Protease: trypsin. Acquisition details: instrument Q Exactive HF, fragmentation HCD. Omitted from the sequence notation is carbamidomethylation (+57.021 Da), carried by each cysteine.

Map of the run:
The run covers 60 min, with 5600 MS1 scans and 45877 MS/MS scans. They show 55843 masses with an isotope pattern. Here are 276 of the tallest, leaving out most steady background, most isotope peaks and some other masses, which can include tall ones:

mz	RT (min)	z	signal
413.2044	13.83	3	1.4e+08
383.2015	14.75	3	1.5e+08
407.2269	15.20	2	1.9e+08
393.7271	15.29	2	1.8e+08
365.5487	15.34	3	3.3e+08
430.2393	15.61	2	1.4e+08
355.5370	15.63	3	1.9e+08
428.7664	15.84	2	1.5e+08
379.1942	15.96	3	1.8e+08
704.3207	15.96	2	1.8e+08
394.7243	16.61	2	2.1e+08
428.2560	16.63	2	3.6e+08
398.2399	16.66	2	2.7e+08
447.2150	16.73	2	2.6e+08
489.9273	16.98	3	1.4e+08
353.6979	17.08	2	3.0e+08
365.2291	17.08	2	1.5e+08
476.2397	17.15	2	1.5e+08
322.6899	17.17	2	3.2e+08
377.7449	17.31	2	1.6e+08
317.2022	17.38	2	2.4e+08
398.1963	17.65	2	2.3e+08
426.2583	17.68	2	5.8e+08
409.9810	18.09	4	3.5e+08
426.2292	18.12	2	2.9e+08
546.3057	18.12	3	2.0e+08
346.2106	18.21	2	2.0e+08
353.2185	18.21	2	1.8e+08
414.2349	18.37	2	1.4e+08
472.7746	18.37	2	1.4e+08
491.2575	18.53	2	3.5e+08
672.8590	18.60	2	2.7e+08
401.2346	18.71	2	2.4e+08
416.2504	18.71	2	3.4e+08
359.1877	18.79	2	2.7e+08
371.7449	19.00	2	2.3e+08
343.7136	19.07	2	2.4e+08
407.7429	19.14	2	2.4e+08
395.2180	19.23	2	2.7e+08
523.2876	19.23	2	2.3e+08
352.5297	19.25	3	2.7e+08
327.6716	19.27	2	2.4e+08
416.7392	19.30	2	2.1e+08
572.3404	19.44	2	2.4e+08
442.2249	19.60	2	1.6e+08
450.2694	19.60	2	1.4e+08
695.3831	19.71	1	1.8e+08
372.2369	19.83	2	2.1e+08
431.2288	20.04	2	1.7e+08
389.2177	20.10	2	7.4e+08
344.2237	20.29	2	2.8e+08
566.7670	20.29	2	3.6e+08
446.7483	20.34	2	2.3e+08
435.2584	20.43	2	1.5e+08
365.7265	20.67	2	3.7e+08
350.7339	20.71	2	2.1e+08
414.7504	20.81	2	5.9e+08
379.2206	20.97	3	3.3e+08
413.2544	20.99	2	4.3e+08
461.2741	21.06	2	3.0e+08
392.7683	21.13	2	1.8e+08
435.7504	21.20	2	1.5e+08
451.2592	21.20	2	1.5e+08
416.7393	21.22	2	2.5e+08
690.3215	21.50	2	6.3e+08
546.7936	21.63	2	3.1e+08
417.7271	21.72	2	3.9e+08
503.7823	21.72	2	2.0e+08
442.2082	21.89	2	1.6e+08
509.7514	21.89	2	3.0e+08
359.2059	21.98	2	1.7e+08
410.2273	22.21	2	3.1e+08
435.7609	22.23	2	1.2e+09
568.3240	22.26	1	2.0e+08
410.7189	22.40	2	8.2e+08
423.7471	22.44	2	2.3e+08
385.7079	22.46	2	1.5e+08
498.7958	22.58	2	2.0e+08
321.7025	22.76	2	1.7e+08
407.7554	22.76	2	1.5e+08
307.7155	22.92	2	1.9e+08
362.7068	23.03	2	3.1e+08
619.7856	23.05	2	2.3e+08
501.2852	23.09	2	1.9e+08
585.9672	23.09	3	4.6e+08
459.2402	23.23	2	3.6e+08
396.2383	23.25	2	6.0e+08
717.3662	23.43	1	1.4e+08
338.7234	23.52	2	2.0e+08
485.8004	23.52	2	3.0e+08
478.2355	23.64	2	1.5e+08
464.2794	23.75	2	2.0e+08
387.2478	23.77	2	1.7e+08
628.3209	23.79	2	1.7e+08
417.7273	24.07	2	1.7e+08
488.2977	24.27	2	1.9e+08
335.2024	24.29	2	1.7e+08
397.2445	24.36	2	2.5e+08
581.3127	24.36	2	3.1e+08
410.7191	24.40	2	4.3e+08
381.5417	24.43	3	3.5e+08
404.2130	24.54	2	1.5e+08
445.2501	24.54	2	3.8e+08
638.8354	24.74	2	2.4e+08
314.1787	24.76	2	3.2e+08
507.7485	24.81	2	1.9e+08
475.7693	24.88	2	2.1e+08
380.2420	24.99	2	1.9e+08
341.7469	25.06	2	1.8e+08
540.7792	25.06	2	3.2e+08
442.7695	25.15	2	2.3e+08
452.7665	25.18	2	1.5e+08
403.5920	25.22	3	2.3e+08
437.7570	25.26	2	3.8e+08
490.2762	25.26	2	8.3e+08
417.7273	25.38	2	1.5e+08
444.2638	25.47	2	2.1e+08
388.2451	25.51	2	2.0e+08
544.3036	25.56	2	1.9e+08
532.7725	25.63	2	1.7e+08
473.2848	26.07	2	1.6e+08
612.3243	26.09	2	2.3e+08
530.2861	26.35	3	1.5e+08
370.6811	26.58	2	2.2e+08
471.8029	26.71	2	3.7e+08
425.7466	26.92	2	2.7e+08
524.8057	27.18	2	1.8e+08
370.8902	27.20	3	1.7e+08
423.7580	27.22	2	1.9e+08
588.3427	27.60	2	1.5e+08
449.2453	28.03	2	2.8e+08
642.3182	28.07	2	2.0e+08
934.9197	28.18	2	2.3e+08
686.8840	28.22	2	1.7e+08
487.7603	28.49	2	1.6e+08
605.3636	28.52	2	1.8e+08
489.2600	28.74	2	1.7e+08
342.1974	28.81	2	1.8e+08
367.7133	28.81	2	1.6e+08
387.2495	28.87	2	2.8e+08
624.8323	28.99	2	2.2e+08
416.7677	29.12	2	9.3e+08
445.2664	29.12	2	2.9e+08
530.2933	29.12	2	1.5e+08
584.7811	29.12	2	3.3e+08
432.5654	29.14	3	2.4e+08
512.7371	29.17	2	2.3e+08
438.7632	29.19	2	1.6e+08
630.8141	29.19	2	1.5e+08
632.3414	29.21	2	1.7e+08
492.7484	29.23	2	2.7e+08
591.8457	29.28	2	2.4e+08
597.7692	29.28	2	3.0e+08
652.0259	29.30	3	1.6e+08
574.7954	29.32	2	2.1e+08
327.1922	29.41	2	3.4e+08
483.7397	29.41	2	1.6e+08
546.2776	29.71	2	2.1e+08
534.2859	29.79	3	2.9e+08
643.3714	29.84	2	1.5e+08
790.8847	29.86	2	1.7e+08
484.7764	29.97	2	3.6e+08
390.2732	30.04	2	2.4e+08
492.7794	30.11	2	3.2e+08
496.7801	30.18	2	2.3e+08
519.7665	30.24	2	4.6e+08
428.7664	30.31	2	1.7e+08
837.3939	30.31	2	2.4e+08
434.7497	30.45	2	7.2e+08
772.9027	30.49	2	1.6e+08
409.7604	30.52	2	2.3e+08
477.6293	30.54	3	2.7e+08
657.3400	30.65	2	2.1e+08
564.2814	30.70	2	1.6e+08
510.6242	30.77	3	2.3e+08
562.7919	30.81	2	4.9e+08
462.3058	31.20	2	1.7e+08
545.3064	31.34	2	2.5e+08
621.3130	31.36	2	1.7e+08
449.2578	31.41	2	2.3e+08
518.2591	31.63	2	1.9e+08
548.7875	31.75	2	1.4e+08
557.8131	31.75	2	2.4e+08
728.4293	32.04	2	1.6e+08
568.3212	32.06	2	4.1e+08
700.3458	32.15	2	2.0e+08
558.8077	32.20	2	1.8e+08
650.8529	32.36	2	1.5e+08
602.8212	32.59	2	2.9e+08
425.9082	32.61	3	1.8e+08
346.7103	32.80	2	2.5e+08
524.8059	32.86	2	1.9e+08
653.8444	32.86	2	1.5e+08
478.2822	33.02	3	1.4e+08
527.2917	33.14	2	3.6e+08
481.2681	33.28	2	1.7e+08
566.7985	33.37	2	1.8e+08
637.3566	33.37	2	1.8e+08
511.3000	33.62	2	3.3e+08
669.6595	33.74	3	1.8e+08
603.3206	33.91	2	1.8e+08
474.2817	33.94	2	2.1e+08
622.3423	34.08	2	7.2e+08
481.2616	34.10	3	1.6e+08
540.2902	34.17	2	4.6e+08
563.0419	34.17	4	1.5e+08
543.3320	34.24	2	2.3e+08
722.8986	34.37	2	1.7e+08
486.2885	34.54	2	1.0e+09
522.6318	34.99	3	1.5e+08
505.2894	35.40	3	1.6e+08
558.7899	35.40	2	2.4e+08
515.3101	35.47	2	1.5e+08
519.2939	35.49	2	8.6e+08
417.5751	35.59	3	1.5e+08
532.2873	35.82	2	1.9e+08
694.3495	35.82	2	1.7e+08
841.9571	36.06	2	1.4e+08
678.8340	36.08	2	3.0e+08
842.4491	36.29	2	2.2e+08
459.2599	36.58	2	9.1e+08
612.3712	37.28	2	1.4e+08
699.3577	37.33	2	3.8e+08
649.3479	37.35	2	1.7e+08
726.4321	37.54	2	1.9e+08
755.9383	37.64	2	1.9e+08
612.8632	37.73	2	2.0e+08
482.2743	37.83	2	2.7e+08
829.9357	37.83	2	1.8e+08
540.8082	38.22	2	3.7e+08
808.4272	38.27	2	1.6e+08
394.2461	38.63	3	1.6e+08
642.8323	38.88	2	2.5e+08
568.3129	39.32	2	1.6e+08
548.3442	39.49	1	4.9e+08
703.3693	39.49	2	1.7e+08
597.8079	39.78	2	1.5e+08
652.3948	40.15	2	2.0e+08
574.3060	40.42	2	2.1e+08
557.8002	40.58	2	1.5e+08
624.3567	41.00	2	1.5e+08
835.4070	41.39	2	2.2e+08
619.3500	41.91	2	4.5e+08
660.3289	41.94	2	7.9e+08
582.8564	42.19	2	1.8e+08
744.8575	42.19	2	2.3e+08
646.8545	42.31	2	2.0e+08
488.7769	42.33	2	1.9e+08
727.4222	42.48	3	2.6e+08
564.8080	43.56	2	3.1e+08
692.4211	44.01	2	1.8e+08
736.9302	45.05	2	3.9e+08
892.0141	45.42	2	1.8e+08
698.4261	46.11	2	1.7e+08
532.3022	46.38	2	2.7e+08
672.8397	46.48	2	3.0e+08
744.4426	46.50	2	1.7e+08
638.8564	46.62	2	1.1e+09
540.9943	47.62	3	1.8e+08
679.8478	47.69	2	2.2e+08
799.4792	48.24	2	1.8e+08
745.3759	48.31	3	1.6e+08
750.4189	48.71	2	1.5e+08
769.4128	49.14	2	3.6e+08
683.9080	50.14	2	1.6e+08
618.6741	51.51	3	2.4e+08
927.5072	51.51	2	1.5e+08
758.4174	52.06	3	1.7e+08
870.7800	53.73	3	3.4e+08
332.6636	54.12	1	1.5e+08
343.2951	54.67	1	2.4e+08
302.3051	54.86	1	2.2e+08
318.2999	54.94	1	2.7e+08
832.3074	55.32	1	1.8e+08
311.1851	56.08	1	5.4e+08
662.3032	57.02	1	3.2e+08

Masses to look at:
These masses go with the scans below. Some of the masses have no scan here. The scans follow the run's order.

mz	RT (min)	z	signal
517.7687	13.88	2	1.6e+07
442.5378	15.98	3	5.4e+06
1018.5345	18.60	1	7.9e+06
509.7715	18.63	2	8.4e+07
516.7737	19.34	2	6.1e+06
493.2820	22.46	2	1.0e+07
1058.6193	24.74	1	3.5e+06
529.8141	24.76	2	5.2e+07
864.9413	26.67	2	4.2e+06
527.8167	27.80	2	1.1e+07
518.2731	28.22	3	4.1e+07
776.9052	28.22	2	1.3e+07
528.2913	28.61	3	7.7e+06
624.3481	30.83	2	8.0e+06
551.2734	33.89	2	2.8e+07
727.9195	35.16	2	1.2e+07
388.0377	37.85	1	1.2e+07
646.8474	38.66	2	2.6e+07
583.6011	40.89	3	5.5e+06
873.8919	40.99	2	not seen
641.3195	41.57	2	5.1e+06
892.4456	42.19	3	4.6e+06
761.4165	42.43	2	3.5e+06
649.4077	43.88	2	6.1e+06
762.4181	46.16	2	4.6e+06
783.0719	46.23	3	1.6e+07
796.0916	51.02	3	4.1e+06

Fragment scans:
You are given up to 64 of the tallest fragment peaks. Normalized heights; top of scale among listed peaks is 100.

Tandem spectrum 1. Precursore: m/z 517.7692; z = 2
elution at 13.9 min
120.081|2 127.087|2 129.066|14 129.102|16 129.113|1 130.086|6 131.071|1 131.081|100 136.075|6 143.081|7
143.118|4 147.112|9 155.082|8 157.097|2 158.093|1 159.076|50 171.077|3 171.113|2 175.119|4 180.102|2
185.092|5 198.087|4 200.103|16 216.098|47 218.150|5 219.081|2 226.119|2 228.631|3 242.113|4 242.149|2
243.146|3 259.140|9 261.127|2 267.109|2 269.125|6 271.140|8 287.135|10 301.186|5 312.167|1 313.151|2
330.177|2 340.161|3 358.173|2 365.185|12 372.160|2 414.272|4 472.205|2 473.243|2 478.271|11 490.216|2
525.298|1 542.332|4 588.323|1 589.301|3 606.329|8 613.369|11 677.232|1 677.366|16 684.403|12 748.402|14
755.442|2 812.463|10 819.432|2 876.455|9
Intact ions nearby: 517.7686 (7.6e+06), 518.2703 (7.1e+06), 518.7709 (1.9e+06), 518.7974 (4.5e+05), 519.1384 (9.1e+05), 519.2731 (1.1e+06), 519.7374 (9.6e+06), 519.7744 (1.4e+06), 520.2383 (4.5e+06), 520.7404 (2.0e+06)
First choice: SAGAAAQLM[Oxidation]AK
Confidence: almost certain, 99%
Fragment ions:
| m/z | ion |
|---|---|
| 131.081 | a2 |
| 159.076 | b2 |
| 216.098 | b3 |
| 200.103 | int(AQ) |
| 129.102 | y1-H2O |
| 677.366 | y6 |
| 748.402 | y7 |
| 129.066 | int(AG) |
| 365.185 | y3 |
| 684.403 | y7-CH4SO |
| 613.369 | y6-CH4SO |
| 478.271 | y4 |
| 287.135 | b4 |
| 812.463 | y9-CH4SO |
| 259.140 | a4 |
| 876.455 | y9 |
| 147.112 | y1 |
| 271.140 | int(AAQ) |
| 606.329 | y5 |
| 143.081 | int(AA) |
| 130.086 | y1-NH3 |
| 269.125 | b4-H2O |
| 218.150 | y2 |
| 301.186 | y3-CH4SO |
| 414.272 | y4-CH4SO |
| 198.087 | b3-H2O |
| 542.332 | y5-CH4SO |
| 589.301 | y5-NH3 |
| 340.161 | b5-H2O |
| 819.432 | y8 |
| 755.442 | y8-CH4SO |
| 358.173 | b5 |
| 242.149 | int(QL) |
| 330.177 | a5 |
| 261.127 | int(LM[Oxidation]) |
| 219.081 | int(M[Oxidation]A) |

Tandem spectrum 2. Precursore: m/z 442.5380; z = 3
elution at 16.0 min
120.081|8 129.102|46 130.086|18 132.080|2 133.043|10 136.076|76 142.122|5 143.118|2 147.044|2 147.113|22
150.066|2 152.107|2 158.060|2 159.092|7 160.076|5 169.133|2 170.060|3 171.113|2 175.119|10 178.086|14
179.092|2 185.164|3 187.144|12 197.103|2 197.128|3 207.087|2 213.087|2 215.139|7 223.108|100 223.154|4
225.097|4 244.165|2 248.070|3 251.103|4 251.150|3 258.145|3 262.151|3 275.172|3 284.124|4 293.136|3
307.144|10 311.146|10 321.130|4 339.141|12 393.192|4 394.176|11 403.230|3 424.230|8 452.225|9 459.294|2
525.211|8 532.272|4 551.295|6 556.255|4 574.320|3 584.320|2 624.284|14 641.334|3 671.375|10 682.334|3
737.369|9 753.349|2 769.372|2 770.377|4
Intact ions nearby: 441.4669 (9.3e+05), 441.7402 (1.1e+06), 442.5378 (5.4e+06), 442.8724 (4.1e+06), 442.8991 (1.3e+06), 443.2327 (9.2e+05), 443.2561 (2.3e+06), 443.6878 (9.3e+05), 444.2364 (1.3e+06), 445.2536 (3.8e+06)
First choice: SYGGSHIVMSCK
Confidence: almost certain, 99%
Fragment ions:
| m/z | ion |
|---|---|
| 223.108 | a2 |
| 136.076 | Y immonium |
| 129.102 | y1-H2O |
| 147.113 | y1 |
| 130.086 | y1-NH3 |
| 624.284 | y5 |
| 339.141 | int(GGSH) |
| 394.176 | y3 |
| 307.144 | y2 |
| 133.043 | C(cam) immonium |
| 737.369 | y6 |
| 525.211 | y4 |
| 223.154 | int(HI-CO) |
| 251.103 | b2 |
| 225.097 | int(SH) |
| 251.150 | int(HI) |
| 248.070 | int(SC) |
| 197.103 | int(SH-CO) |
| 207.087 | int(SH-H2O) |

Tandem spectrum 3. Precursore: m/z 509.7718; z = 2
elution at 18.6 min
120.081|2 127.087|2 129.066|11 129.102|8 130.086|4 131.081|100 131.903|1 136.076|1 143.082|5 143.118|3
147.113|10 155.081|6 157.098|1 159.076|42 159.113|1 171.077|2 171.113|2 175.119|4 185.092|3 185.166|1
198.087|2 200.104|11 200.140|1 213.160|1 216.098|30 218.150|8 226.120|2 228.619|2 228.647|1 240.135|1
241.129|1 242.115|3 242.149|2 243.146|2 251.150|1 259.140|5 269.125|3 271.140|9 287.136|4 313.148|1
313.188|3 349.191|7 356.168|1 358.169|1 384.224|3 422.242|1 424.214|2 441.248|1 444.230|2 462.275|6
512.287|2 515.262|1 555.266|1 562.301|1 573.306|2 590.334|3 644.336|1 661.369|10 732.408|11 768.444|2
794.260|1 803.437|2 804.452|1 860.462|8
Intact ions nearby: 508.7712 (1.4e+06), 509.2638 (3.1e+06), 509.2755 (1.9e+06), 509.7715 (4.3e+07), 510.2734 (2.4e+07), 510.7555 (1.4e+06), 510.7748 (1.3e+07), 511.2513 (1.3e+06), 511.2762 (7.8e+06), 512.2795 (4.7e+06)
Compared with scan 1, this peptide measures about 15.99 Da lighter. The peaks in common include scan 1's b2, b3, b4, b5, y1 and y2. Moved by the same mass: scan 1's y3 to 349.191, y4 to 462.275, y5 to 590.334, y6 to 661.369, y7 to 732.408.
First choice: SAGAAAQLMAK
Confidence: almost certain, 99%
Fragment ions:
| m/z | ion |
|---|---|
| 131.081 | a2 |
| 159.076 | b2 |
| 216.098 | b3 |
| 732.408 | y7 |
| 200.104 | int(AQ) |
| 129.066 | int(AG) |
| 661.369 | y6 |
| 147.113 | y1 |
| 271.140 | int(AAQ) |
| 129.102 | y1-H2O |
| 860.462 | y9 |
| 218.150 | y2 |
| 349.191 | y3 |
| 462.275 | y4 |
| 143.082 | int(AA) |
| 259.140 | a4 |
| 130.086 | y1-NH3 |
| 287.136 | b4 |
| 313.188 | int(AQL) |
| 590.334 | y5 |
| 384.224 | int(AAQL) |
| 269.125 | b4-H2O |
| 198.087 | b3-H2O |
| 803.437 | y8 |
| 444.230 | int(AQLM) |
| 242.149 | int(QL) |
| 573.306 | y5-NH3 |
| 200.140 | y2-H2O |
| 644.336 | y6-NH3 |
| 358.169 | b5 |

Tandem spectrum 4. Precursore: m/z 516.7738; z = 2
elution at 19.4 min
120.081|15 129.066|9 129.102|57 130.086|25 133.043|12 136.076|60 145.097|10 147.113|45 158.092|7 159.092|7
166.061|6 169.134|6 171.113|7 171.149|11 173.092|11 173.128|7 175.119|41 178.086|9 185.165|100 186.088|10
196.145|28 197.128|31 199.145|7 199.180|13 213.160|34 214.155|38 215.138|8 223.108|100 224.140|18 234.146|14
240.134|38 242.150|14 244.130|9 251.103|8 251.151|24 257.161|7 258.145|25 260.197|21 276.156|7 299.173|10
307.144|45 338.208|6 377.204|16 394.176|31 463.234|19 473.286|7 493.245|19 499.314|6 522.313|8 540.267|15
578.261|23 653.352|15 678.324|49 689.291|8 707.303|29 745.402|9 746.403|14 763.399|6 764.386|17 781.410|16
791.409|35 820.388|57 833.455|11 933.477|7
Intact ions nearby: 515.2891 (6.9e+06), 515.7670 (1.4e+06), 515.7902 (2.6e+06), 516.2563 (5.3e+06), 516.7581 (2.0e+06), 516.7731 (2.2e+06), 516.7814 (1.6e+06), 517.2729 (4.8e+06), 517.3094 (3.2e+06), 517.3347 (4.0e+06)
First choice: VIIEDGVCK
Confidence: almost certain, 99%
Fragment ions:
| m/z | ion |
|---|---|
| 185.165 | a2 |
| 129.102 | y1-H2O |
| 820.388 | y7 |
| 307.144 | y2 |
| 147.113 | y1 |
| 213.160 | b2 |
| 707.303 | y6 |
| 130.086 | y1-NH3 |
| 578.261 | y5 |
| 463.234 | y4 |
| 133.043 | C(cam) immonium |
| 689.291 | y6-H2O |
| 933.477 | y8 |
Looks chimeric with: QLLGQVCSK (2+), giving y2 234.146, b2 242.150, y3 394.176, y4 493.245, y6 678.324, y7 791.409

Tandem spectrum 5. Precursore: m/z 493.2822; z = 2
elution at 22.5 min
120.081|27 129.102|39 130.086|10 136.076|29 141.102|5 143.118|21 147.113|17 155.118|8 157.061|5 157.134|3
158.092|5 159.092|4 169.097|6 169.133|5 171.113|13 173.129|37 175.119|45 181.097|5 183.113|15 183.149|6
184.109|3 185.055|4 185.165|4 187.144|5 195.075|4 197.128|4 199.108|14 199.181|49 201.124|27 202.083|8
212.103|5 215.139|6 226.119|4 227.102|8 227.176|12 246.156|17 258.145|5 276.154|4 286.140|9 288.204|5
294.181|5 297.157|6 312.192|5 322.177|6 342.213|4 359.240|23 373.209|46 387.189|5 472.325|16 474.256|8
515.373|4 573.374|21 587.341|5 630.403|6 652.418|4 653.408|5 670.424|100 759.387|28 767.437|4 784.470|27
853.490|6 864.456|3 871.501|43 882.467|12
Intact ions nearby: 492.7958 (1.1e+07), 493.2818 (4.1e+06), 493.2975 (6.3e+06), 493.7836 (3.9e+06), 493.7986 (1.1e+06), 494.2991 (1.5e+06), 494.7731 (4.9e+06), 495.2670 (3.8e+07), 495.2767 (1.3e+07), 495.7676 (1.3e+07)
First choice: ILGDITPEK
Confidence: almost certain, 99%
Fragment ions:
| m/z | ion |
|---|---|
| 199.181 | a2 |
| 373.209 | y3 |
| 129.102 | y1-H2O |
| 759.387 | y7 |
| 147.113 | y1 |
| 227.176 | b2 |
| 130.086 | y1-NH3 |
| 286.140 | int(LGD) |
| 474.256 | y4 |
| 258.145 | y2-H2O |
| 587.341 | y5 |
| 387.189 | int(GDIT) |
| 294.181 | int(ITP-H2O) |
| 312.192 | int(ITP) |
| 276.154 | y2 |

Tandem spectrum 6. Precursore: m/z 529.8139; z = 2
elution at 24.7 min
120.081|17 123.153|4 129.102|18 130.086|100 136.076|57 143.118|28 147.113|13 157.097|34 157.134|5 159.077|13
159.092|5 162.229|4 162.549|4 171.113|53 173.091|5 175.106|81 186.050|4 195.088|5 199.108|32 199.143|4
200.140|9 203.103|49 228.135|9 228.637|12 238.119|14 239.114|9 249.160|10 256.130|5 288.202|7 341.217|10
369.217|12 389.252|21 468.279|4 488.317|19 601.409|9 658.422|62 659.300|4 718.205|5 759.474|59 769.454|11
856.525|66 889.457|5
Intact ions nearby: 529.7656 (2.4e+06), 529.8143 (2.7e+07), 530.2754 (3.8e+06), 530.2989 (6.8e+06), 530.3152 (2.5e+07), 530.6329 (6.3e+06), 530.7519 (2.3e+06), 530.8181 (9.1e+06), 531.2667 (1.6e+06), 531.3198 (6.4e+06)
First choice: TTPTGLVLTR
Confidence: almost certain, 98%
Fragment ions:
| m/z | ion |
|---|---|
| 175.106 | a2 |
| 856.525 | y8 |
| 658.422 | y6 |
| 759.474 | y7 |
| 171.113 | int(GL) |
| 203.103 | b2 |
| 199.108 | int(TP) |
| 143.118 | int(GL-CO) |
| 389.252 | y3 |
| 488.317 | y4 |
| 238.119 | int(PTG-H2O) |
| 159.077 | int(TG) |
| 601.409 | y5 |
| 256.130 | int(PTG) |
| 468.279 | int(PTGLV) |

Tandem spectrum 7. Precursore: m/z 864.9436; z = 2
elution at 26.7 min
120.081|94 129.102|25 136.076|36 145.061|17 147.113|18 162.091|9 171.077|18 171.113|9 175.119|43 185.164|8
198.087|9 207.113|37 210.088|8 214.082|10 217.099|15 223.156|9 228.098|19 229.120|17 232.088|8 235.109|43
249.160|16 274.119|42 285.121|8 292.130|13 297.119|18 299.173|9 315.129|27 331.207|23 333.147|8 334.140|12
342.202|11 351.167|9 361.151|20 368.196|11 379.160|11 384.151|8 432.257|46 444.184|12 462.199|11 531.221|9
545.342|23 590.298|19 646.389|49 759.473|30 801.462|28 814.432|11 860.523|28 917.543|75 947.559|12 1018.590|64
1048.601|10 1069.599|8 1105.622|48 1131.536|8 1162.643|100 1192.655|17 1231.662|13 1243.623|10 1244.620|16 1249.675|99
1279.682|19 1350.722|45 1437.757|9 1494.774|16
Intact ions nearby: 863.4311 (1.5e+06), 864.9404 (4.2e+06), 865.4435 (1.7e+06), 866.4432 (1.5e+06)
First choice: FSGSTSGSTGTLTITGVR
Confidence: almost certain, 99%
Fragment ions:
| m/z | ion |
|---|---|
| 1162.643 | y12 |
| 1249.675 | y13 |
| 120.081 | F immonium |
| 917.543 | y9 |
| 1018.590 | y10 |
| 646.389 | y6 |
| 1105.622 | y11 |
| 432.257 | y4 |
| 1350.722 | y14 |
| 175.119 | y1 |
| 235.109 | b2 |
| 274.119 | b3-H2O |
| 207.113 | a2 |
| 759.473 | y7 |
| 860.523 | y8 |
| 331.207 | y3 |
| 545.342 | y5 |
| 361.151 | b4-H2O |
| 145.061 | int(SG) |
| 1494.774 | y16 |
| 217.099 | b2-H2O |
| 292.130 | b3 |
| 1231.662 | y13-H2O |
| 462.199 | b5-H2O |
| 379.160 | b4 |
| 351.167 | a4 |
| 1437.757 | y15 |

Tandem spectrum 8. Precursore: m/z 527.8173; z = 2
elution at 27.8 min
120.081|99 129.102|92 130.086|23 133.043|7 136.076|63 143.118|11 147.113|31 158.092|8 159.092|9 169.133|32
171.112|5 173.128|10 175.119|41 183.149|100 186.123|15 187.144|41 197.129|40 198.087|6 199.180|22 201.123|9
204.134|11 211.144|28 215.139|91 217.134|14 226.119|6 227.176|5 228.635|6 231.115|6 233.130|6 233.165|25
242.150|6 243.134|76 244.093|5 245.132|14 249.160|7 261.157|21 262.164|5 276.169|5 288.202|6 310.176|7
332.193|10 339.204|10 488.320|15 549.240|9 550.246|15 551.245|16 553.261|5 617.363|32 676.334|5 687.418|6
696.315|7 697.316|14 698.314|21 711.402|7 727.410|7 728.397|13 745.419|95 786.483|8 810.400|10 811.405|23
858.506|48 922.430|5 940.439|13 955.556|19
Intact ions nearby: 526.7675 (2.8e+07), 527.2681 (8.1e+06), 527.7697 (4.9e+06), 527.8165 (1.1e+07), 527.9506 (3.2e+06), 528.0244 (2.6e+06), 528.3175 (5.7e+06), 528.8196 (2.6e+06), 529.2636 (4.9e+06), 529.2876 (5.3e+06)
First choice: VPIQESLLR
Confidence: almost certain, 99%
Fragment ions:
| m/z | ion |
|---|---|
| 745.419 | y6 |
| 858.506 | y7 |
| 175.119 | y1 |
| 197.129 | b2 |
| 169.133 | a2 |
| 617.363 | y5 |
| 955.556 | y8 |
| 488.320 | y4 |
| 728.397 | y6-NH3 |
| 339.204 | int(PIQ) |
| 158.092 | y1-NH3 |
| 727.410 | y6-H2O |
| 288.202 | y2 |

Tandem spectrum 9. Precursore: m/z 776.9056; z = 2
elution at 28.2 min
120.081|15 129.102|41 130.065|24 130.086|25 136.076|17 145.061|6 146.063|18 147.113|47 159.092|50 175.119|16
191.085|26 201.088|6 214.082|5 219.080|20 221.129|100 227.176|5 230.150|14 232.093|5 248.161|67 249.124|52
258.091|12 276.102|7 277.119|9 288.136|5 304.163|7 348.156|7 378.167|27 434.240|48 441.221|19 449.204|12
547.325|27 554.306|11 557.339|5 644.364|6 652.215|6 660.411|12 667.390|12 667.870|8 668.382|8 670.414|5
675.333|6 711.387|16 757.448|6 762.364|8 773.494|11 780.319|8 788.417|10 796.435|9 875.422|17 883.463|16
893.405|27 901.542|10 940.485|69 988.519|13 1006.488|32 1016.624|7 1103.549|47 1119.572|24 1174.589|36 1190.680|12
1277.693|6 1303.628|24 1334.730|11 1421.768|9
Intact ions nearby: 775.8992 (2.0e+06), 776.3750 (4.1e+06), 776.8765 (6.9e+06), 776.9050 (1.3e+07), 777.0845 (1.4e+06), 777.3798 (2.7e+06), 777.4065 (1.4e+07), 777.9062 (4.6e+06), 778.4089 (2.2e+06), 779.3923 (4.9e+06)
First choice: MSGSSSDKLIIWTK
Confidence: almost certain, 99%
Fragment ions:
| m/z | ion |
|---|---|
| 248.161 | y2 |
| 159.092 | W immonium |
| 434.240 | y3 |
| 147.113 | y1 |
| 129.102 | y1-H2O |
| 1006.488 | b10 |
| 893.405 | b9 |
| 547.325 | y4 |
| 191.085 | a2 |
| 130.086 | y1-NH3 |
| 1119.572 | b11 |
| 219.080 | b2 |
| 711.387 | y13++ |
| 230.150 | y2-H2O |
| 258.091 | b3-H2O |
| 660.411 | y5 |
| 1190.680 | y10 |
| 773.494 | y6 |
| 1334.730 | y12 |
| 1421.768 | y13 |
| 780.319 | b8 |
| 667.870 | y12++ |
| 276.102 | b3 |
| 1016.624 | y8 |
| 145.061 | int(SG) |
| 288.136 | int(WT) |
| 227.176 | int(LI) |
| 214.082 | int(SGS-H2O) |
| 232.093 | int(SGS) |
Looks chimeric with: TFEAYGSELIHER (2+), giving y1 175.119, b2 249.124, y2 304.163, b3 378.167, y3 441.221, b4 449.204, y4 554.306, y5 667.390, y6 796.435, y7 883.463, y8 940.485, y9 1103.549, y10 1174.589, y11 1303.628

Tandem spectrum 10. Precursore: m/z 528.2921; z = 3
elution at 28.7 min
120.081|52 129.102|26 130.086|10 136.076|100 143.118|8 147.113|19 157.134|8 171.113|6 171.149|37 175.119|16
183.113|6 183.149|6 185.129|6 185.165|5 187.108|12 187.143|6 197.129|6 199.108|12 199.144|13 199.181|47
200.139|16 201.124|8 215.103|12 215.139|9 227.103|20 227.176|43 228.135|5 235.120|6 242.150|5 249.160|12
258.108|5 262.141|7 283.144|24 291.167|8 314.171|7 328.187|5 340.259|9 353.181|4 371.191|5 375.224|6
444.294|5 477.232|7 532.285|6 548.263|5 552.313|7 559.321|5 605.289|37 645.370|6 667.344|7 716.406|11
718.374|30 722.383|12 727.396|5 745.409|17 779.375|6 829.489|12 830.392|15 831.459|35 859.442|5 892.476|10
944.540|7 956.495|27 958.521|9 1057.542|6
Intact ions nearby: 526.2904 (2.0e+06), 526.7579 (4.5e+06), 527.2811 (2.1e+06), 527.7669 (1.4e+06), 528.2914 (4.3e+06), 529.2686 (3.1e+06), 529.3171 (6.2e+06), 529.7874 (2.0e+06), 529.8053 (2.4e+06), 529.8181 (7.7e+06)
First choice: VVDVLTPHYDVVAR
Confidence: almost certain, 99%
Fragment ions:
| m/z | ion |
|---|---|
| 136.076 | Y immonium |
| 171.149 | a2 |
| 956.495 | y8 |
| 175.119 | y1 |
| 199.144 | b2 |
| 722.383 | y6 |
| 477.232 | int(YDVV) |
| 314.171 | b3 |
| 1057.542 | y9 |
| 444.294 | y4 |
| 859.442 | y7 |
| 328.187 | int(DVL) |
| 559.321 | y5 |
| 353.181 | y6-NH3++ |

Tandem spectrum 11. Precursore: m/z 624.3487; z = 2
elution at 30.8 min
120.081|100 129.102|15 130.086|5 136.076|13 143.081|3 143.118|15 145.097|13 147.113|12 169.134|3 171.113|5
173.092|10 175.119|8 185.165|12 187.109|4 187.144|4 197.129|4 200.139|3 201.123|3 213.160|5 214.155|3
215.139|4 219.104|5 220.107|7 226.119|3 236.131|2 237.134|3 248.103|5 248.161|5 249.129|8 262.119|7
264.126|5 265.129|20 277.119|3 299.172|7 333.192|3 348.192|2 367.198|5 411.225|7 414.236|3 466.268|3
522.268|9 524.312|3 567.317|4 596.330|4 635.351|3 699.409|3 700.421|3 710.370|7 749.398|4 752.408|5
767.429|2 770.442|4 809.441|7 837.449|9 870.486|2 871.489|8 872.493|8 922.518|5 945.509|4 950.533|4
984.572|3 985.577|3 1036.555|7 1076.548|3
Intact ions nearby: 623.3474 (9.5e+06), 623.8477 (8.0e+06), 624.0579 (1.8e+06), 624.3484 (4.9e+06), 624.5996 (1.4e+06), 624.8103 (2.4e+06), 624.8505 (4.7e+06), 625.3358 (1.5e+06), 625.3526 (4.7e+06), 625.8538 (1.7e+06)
First choice: not identified

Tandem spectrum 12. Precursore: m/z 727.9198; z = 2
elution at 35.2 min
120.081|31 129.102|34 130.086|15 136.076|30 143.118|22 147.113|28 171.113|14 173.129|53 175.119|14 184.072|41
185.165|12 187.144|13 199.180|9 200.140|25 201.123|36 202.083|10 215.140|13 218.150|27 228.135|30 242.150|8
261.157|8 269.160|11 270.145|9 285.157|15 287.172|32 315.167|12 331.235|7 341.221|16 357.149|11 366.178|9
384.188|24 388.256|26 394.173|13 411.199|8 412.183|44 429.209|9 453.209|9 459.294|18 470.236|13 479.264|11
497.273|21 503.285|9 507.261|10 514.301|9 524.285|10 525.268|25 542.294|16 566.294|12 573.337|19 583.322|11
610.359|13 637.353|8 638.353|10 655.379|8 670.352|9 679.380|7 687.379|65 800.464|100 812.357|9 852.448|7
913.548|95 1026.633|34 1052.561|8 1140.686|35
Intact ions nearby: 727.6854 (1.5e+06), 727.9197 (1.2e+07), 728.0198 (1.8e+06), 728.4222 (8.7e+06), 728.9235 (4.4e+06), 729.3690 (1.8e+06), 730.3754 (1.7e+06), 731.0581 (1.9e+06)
First choice: GSGLNLLINNAGIAK
Confidence: almost certain, 99%
Fragment ions:
| m/z | ion |
|---|---|
| 800.464 | y8 |
| 913.548 | y9 |
| 687.379 | y7 |
| 412.183 | b5-NH3 |
| 184.072 | b3-H2O |
| 201.123 | y2-NH3 |
| 1140.686 | y11 |
| 1026.633 | y10 |
| 129.102 | y1-H2O |
| 287.172 | a4 |
| 228.135 | int(LN) |
| 147.113 | y1 |
| 218.150 | y2 |
| 388.256 | y4 |
| 525.268 | b6-NH3 |
| 200.140 | y2-H2O |
| 143.118 | int(GL-CO) |
| 573.337 | y6 |
| 459.294 | y5 |
| 341.221 | int(LNL) |
| 542.294 | b6 |
| 285.157 | int(GLN) |
| 130.086 | y1-NH3 |
| 171.113 | int(GL) |
| 315.167 | b4 |
| 357.149 | int(NNAG) |
| 638.353 | b7-NH3 |
| 524.285 | b6-H2O |
| 202.083 | b3 |
| 429.209 | b5 |
| 670.352 | y7-NH3 |
| 514.301 | a6 |
| 242.150 | int(AGI) |
| 655.379 | b7 |
| 411.199 | b5-H2O |
| 331.235 | y3 |

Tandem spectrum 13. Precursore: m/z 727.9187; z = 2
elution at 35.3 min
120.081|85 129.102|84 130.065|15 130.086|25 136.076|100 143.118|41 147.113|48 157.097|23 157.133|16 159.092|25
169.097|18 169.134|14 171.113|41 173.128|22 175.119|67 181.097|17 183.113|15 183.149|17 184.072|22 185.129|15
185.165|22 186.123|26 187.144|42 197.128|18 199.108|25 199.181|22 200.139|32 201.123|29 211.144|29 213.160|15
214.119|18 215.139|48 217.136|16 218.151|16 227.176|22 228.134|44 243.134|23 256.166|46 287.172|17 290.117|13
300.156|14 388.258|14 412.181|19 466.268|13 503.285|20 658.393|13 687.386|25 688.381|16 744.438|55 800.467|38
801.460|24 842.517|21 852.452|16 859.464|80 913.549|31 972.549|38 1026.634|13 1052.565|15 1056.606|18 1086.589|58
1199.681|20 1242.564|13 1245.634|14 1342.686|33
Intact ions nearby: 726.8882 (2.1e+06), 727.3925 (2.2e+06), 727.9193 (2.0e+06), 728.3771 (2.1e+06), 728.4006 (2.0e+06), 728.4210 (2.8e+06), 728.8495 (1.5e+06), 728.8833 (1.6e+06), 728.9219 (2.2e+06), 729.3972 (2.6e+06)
The same precursor as scan 12 and at about the same time. Shared peaks include scan 12's y1, y2, y4, y7, y8, y9 and y10.
First choice: GSGLNLLINNAGIAK
Confidence: almost certain, 99%
Fragment ions:
| m/z | ion |
|---|---|
| 129.102 | y1-H2O |
| 147.113 | y1 |
| 800.467 | y8 |
| 200.139 | y2-H2O |
| 913.549 | y9 |
| 201.123 | y2-NH3 |
| 687.386 | y7 |
| 130.086 | y1-NH3 |
| 184.072 | b3-H2O |
| 412.181 | b5-NH3 |
| 218.151 | y2 |
| 388.258 | y4 |
| 1026.634 | y10 |

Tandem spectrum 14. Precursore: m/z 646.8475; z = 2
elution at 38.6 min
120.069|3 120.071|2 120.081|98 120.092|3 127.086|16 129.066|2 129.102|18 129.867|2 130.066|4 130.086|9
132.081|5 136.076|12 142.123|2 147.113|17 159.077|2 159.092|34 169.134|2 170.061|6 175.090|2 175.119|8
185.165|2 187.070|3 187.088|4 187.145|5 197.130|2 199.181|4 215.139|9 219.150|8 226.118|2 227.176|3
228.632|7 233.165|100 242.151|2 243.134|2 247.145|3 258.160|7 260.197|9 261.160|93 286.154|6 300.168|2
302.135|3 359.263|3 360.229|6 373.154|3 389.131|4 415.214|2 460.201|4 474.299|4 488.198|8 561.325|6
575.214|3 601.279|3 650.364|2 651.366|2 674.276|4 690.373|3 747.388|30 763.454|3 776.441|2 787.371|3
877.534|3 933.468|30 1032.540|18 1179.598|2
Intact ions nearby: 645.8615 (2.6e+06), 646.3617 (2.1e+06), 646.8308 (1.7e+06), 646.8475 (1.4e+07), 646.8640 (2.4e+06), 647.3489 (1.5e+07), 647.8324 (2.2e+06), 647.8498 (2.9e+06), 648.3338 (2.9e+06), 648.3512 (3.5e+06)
First choice: LFVWGESDVLK
Confidence: almost certain, 99%
Fragment ions:
| m/z | ion |
|---|---|
| 233.165 | a2 |
| 120.081 | F immonium |
| 261.160 | b2 |
| 159.092 | W immonium |
| 933.468 | y8 |
| 747.388 | y7 |
| 1032.540 | y9 |
| 129.102 | y1-H2O |
| 147.113 | y1 |
| 130.086 | y1-NH3 |
| 260.197 | y2 |
| 219.150 | int(FV-CO) |
| 258.160 | int(VW-CO) |
| 360.229 | b3 |
| 561.325 | y5 |
| 286.154 | int(VW) |
| 474.299 | y4 |
| 389.131 | int(GESD) |
| 359.263 | y3 |
| 690.373 | y6 |
| 247.145 | int(FV) |
| 302.135 | int(SDV) |
| 187.070 | int(GE) |
| 1179.598 | y10 |
| 159.077 | int(GE-CO) |

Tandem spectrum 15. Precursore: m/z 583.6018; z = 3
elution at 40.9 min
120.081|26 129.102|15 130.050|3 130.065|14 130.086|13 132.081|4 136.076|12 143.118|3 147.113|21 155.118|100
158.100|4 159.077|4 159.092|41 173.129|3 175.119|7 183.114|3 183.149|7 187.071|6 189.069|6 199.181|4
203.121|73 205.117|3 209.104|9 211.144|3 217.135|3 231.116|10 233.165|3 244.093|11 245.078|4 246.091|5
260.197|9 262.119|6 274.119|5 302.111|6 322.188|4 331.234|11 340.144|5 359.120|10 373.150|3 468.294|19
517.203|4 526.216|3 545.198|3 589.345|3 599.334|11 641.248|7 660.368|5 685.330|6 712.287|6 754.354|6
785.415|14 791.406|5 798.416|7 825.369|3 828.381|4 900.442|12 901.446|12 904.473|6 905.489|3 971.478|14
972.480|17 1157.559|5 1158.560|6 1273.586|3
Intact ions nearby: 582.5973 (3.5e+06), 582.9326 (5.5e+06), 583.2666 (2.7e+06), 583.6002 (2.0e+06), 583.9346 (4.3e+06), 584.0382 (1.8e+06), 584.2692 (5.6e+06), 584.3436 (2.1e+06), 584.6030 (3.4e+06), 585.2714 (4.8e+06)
First choice: VMGGEDWADWMHALK picked at isotope +3
Confidence: almost certain, 99%
Fragment ions:
| m/z | ion |
|---|---|
| 203.121 | a2 |
| 159.092 | W immonium |
| 147.113 | y1 |
| 468.294 | y4 |
| 972.480 | y8 iso1 |
| 129.102 | y1-H2O |
| 971.478 | y8 |
| 785.415 | y6 |
| 130.086 | y1-NH3 |
| 901.446 | y7 iso1 |
| 900.442 | y7 |
| 331.234 | y3 |
| 599.334 | y5 |
| 244.093 | int(GGE) |
| 231.116 | b2 |
| 359.120 | int(GGED) |
| 260.197 | y2 |
| 1158.560 | y9 iso1 |
| 246.091 | int(MGG) |
| 340.144 | int(MHA) |
| 1157.559 | y9 |
| 322.188 | int(HAL) |
| 373.150 | int(DWA) |

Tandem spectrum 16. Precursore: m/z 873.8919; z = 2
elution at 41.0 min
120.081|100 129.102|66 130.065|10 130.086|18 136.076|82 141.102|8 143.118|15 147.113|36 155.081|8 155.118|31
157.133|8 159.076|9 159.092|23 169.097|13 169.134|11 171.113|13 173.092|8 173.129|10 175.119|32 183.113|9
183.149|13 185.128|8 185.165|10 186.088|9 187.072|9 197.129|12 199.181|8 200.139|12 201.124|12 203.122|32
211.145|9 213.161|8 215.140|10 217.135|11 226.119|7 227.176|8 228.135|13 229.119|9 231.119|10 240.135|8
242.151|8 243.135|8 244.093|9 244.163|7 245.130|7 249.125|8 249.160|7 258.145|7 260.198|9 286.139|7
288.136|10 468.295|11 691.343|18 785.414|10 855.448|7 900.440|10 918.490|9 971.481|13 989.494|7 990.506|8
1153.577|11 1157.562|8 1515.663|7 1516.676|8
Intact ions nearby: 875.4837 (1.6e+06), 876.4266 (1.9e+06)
First choice: VMGGEDWADWMHALK picked at isotope +1
Confidence: almost certain, 99%
Fragment ions:
| m/z | ion |
|---|---|
| 129.102 | y1-H2O |
| 147.113 | y1 |
| 203.122 | a2 |
| 159.092 | W immonium |
| 130.086 | y1-NH3 |
| 971.481 | y8 |
| 468.295 | y4 |
| 288.136 | b3 |
| 900.440 | y7 |
| 231.119 | b2 |
| 785.414 | y6 |
| 260.198 | y2 |
| 244.093 | int(GGE) |
| 1157.562 | y9 |
| 1516.676 | y13 iso1 |
| 1515.663 | y13 |

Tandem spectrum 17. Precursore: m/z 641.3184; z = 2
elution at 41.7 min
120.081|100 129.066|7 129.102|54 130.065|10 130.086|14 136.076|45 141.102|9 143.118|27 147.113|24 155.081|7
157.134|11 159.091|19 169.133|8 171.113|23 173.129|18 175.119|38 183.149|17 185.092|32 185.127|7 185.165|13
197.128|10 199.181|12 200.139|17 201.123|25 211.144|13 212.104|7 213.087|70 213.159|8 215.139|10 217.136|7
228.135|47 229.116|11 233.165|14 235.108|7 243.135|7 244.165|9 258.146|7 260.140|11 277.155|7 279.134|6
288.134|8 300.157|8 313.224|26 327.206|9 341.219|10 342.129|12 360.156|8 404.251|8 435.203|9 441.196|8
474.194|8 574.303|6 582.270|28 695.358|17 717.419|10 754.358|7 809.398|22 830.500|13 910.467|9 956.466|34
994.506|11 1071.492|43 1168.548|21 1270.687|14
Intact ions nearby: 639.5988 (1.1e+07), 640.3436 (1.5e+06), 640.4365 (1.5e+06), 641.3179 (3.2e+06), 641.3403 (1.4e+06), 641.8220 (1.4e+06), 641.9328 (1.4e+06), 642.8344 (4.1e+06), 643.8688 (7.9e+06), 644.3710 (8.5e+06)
First choice: IPDFNLFMER
Confidence: almost certain, 99%
Fragment ions:
| m/z | ion |
|---|---|
| 120.081 | F immonium |
| 1071.492 | y8 |
| 175.119 | y1 |
| 956.466 | y7 |
| 582.270 | y4 |
| 809.398 | y6 |
| 1168.548 | y9 |
| 695.358 | y5 |
| 183.149 | a2 |
| 211.144 | b2 |
| 435.203 | y3 |
| 360.156 | int(PDF) |

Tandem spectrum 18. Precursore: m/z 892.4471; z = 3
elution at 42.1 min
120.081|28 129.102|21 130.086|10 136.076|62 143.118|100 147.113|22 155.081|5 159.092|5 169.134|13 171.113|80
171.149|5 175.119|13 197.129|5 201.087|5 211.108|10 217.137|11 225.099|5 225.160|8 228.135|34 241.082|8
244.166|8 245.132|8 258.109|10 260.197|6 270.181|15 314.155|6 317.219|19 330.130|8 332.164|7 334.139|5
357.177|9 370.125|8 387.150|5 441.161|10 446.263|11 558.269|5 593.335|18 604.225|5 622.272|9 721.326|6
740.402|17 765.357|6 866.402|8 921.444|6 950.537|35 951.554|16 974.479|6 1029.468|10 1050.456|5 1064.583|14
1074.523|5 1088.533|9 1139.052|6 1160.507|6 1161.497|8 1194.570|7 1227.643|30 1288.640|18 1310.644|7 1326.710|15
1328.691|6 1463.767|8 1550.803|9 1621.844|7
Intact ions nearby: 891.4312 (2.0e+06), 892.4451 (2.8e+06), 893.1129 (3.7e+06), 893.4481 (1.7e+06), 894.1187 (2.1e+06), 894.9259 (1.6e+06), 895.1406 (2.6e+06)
First choice: AVVQEEAYYASHVYNPLFFEGIK picked at isotope +1
Confidence: almost certain, 99%
Fragment ions:
| m/z | ion |
|---|---|
| 143.118 | a2 |
| 171.113 | b2 |
| 136.076 | Y immonium |
| 950.537 | y8 |
| 228.135 | int(VQ) |
| 1227.643 | y10 |
| 120.081 | F immonium |
| 147.113 | y1 |
| 129.102 | y1-H2O |
| 317.219 | y3 |
| 593.335 | y5 |
| 740.402 | y6 |
| 1326.710 | y11 |
| 270.181 | b3 |
| 1064.583 | y9 |
| 446.263 | y4 |
| 130.086 | y1-NH3 |
| 258.109 | int(QE) |
| 357.177 | int(VQE) |
| 1550.803 | y13 |
| 1463.767 | y12 |
| 330.130 | int(EEA) |
| 1621.844 | y14 |
| 1194.570 | y20-NH3++ |
| 1139.052 | y19++ |
| 974.479 | y16++ |
| 260.197 | y2 |
| 334.139 | int(FEG) |
| 201.087 | int(EA) |
| 1074.523 | y18++ |
| 387.150 | int(QEE) |
| 225.099 | int(SH) |

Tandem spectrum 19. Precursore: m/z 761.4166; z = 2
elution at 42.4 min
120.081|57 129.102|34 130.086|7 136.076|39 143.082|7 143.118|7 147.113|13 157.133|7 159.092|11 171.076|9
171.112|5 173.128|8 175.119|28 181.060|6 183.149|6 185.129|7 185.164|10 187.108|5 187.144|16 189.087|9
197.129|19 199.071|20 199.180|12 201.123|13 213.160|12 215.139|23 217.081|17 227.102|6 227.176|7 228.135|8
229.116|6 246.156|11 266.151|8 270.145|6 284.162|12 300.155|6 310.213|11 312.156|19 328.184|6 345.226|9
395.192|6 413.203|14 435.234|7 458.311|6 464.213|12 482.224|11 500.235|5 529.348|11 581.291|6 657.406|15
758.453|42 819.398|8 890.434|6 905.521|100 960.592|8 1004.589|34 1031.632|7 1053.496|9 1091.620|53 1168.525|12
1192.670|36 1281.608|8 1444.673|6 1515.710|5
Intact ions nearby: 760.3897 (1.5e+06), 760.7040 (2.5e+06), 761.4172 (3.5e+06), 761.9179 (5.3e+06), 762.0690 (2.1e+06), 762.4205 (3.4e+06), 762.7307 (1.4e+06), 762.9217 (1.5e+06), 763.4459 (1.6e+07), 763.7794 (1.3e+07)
First choice: ESLTSVFTQALVAR
Confidence: almost certain, 99%
Fragment ions:
| m/z | ion |
|---|---|
| 905.521 | y8 |
| 120.081 | F immonium |
| 1091.620 | y10 |
| 758.453 | y7 |
| 1192.670 | y11 |
| 1004.589 | y9 |
| 175.119 | y1 |
| 215.139 | int(LT) |
| 199.071 | b2-H2O |
| 197.129 | int(LT-H2O) |
| 312.156 | b3-H2O |
| 217.081 | b2 |
| 187.144 | int(LT-CO) |
| 657.406 | y6 |
| 413.203 | b4-H2O |
| 201.123 | int(SL) |
| 213.160 | int(LV) |
| 246.156 | y2 |
| 529.348 | y5 |
| 185.164 | int(LV-CO) |
| 345.226 | y3 |
| 189.087 | a2 |
| 173.128 | int(SL-CO) |
| 185.129 | int(AL) |
| 157.133 | int(AL-CO) |
| 143.118 | int(VA-CO) |
| 458.311 | y4 |
| 500.235 | b5-H2O |
| 187.108 | int(SV) |
| 171.112 | int(VA) |

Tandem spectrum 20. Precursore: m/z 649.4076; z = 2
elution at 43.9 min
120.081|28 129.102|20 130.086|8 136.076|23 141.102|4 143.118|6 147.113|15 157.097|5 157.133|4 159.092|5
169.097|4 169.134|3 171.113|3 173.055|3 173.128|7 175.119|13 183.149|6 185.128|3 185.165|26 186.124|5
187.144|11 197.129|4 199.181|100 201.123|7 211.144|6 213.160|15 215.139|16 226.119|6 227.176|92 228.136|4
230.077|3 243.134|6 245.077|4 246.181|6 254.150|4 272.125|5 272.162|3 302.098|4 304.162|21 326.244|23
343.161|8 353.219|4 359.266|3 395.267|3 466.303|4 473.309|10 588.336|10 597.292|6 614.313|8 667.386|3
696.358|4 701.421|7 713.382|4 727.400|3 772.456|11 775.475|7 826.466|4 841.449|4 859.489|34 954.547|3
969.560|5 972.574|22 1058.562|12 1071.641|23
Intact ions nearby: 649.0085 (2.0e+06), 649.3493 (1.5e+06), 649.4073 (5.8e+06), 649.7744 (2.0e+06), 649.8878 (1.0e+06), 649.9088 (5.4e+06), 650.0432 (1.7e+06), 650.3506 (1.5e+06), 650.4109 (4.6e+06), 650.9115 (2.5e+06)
First choice: IIVLSAIDNLVK
Confidence: almost certain, 99%
Fragment ions:
| m/z | ion |
|---|---|
| 199.181 | a2 |
| 227.176 | b2 |
| 859.489 | y8 |
| 185.165 | int(IV-CO) |
| 326.244 | b3 |
| 1071.641 | y10 |
| 972.574 | y9 |
| 129.102 | y1-H2O |
| 213.160 | int(IV) |
| 147.113 | y1 |
| 772.456 | y7 |
| 473.309 | y4 |
| 588.336 | y5 |
| 130.086 | y1-NH3 |
| 343.161 | int(IDN) |
| 201.123 | int(LS) |
| 701.421 | y6 |
| 173.128 | int(LS-CO) |
| 246.181 | y2 |
| 254.150 | int(LSA-H2O) |
| 157.133 | int(AI-CO) |
| 228.136 | int(NL) |
| 359.266 | y3 |
| 272.162 | int(LSA) |
| 185.128 | int(AI) |
| 230.077 | int(DN) |

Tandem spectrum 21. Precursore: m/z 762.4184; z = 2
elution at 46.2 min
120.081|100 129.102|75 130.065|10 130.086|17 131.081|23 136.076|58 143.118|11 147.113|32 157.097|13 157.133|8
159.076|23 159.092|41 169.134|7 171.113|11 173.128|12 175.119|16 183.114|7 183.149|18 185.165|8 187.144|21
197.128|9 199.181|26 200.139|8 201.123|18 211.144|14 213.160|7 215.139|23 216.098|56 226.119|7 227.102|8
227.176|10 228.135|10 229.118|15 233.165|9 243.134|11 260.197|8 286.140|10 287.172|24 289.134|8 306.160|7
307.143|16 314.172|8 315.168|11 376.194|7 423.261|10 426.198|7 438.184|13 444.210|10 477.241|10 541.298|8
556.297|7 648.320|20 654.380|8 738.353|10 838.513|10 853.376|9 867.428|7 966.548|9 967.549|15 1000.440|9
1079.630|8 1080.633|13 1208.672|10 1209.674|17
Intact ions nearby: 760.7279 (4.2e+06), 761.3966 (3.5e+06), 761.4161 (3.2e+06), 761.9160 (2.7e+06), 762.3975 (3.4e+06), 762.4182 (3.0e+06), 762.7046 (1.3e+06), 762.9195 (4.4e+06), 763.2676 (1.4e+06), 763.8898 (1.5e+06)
First choice: unknown

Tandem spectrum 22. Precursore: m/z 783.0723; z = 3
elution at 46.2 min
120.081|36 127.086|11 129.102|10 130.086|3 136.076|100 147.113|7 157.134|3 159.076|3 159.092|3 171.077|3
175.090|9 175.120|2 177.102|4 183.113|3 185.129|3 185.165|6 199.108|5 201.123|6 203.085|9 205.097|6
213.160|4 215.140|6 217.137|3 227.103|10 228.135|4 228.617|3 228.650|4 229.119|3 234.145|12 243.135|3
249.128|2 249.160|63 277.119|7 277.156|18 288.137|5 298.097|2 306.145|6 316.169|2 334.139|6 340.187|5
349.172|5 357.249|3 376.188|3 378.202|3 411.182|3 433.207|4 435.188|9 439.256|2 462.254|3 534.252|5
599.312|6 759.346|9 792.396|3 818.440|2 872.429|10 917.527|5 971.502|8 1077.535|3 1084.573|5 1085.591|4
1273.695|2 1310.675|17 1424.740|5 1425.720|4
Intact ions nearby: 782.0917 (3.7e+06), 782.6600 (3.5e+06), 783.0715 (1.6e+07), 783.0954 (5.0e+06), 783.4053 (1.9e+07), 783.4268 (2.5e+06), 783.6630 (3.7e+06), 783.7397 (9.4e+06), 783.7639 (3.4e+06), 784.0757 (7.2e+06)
First choice: YLTGFEVLNPELVICHLDSK
Confidence: almost certain, 99%
Fragment ions:
| m/z | ion |
|---|---|
| 136.076 | Y immonium |
| 249.160 | a2 |
| 120.081 | F immonium |
| 277.156 | b2 |
| 1310.675 | y11 |
| 234.145 | y2 |
| 129.102 | y1-H2O |
| 227.103 | int(PE) |
| 872.429 | y7 |
| 175.090 | y3++ |
| 759.346 | y6 |
| 435.188 | int(TGFE) |
| 971.502 | y8 |
| 277.119 | int(FE) |
| 147.113 | y1 |
| 306.145 | int(TGF) |
| 334.139 | int(GFE) |
| 215.140 | int(LT) |
| 201.123 | int(EV-CO) |
| 205.097 | int(GF) |
| 599.312 | y5 |
| 185.165 | int(VL-CO) |
| 1084.573 | y9 |
| 349.172 | y3 |
| 199.108 | int(PE-CO) |
| 340.187 | int(PEL) |
| 288.137 | int(TGF-H2O) |
| 177.102 | int(GF-CO) |
| 433.207 | int(GFEV) |
| 213.160 | int(VL) |
| 228.135 | int(LN) |
| 229.119 | int(EV) |
| 130.086 | y1-NH3 |
| 462.254 | y4 |
| 159.076 | int(TG) |
| 243.135 | int(EL) |
| 376.188 | int(FEV) |
| 378.202 | b3 |
| 411.182 | int(ICH) |
| 792.396 | b7-H2O |
| 298.097 | int(CH) |
| 439.256 | int(PELV) |

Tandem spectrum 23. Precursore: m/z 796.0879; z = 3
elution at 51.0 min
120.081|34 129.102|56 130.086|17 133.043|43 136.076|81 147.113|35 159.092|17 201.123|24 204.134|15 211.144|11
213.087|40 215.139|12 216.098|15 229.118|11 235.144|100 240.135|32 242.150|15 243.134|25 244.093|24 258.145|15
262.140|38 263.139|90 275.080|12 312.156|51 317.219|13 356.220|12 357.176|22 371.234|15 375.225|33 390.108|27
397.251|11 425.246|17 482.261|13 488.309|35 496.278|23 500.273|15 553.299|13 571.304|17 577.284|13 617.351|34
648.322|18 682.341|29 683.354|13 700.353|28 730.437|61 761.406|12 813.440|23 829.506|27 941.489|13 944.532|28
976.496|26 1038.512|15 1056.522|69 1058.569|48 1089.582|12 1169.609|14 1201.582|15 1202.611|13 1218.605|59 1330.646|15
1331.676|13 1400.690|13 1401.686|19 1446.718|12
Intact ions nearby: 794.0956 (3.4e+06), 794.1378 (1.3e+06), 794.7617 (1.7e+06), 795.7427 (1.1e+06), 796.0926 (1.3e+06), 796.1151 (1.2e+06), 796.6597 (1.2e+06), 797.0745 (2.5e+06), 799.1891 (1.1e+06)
First choice: QSPLVSAWSEVLISQLASDVEK
Confidence: highly likely, 90%
Fragment ions:
| m/z | ion |
|---|---|
| 129.102 | y1-H2O |
| 147.113 | y1 |
| 375.225 | y3 |
| 976.496 | y9 |
| 648.322 | y6 |
| 130.086 | y1-NH3 |
| 159.092 | W immonium |
| 258.145 | y2-H2O |
| 216.098 | b2 |
| 577.284 | y5 |
| 1089.582 | y10 |
| 761.406 | y7 |

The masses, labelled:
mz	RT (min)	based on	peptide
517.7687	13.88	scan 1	SAGAAAQLM[Oxidation]AK
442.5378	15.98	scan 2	SYGGSHIVMSCK
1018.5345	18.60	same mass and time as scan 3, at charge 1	SAGAAAQLMAK
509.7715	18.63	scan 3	SAGAAAQLMAK
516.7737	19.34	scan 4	VIIEDGVCK
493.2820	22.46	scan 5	ILGDITPEK
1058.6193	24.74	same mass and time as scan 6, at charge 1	TTPTGLVLTR
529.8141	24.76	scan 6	TTPTGLVLTR
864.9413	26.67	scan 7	FSGSTSGSTGTLTITGVR
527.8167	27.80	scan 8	VPIQESLLR
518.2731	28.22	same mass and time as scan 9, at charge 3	MSGSSSDKLIIWTK
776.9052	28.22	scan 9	MSGSSSDKLIIWTK
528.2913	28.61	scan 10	VVDVLTPHYDVVAR
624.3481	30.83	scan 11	unlabelled
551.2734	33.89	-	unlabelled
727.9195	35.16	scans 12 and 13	GSGLNLLINNAGIAK
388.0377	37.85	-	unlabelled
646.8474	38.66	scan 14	LFVWGESDVLK
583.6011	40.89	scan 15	VMGGEDWADWMHALK picked at isotope +3
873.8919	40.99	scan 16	VMGGEDWADWMHALK picked at isotope +1
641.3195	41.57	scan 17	IPDFNLFMER
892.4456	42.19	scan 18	AVVQEEAYYASHVYNPLFFEGIK picked at isotope +1
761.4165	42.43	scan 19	ESLTSVFTQALVAR
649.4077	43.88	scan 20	IIVLSAIDNLVK
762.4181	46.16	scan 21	unlabelled
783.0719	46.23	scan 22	YLTGFEVLNPELVICHLDSK
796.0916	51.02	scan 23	QSPLVSAWSEVLISQLASDVEK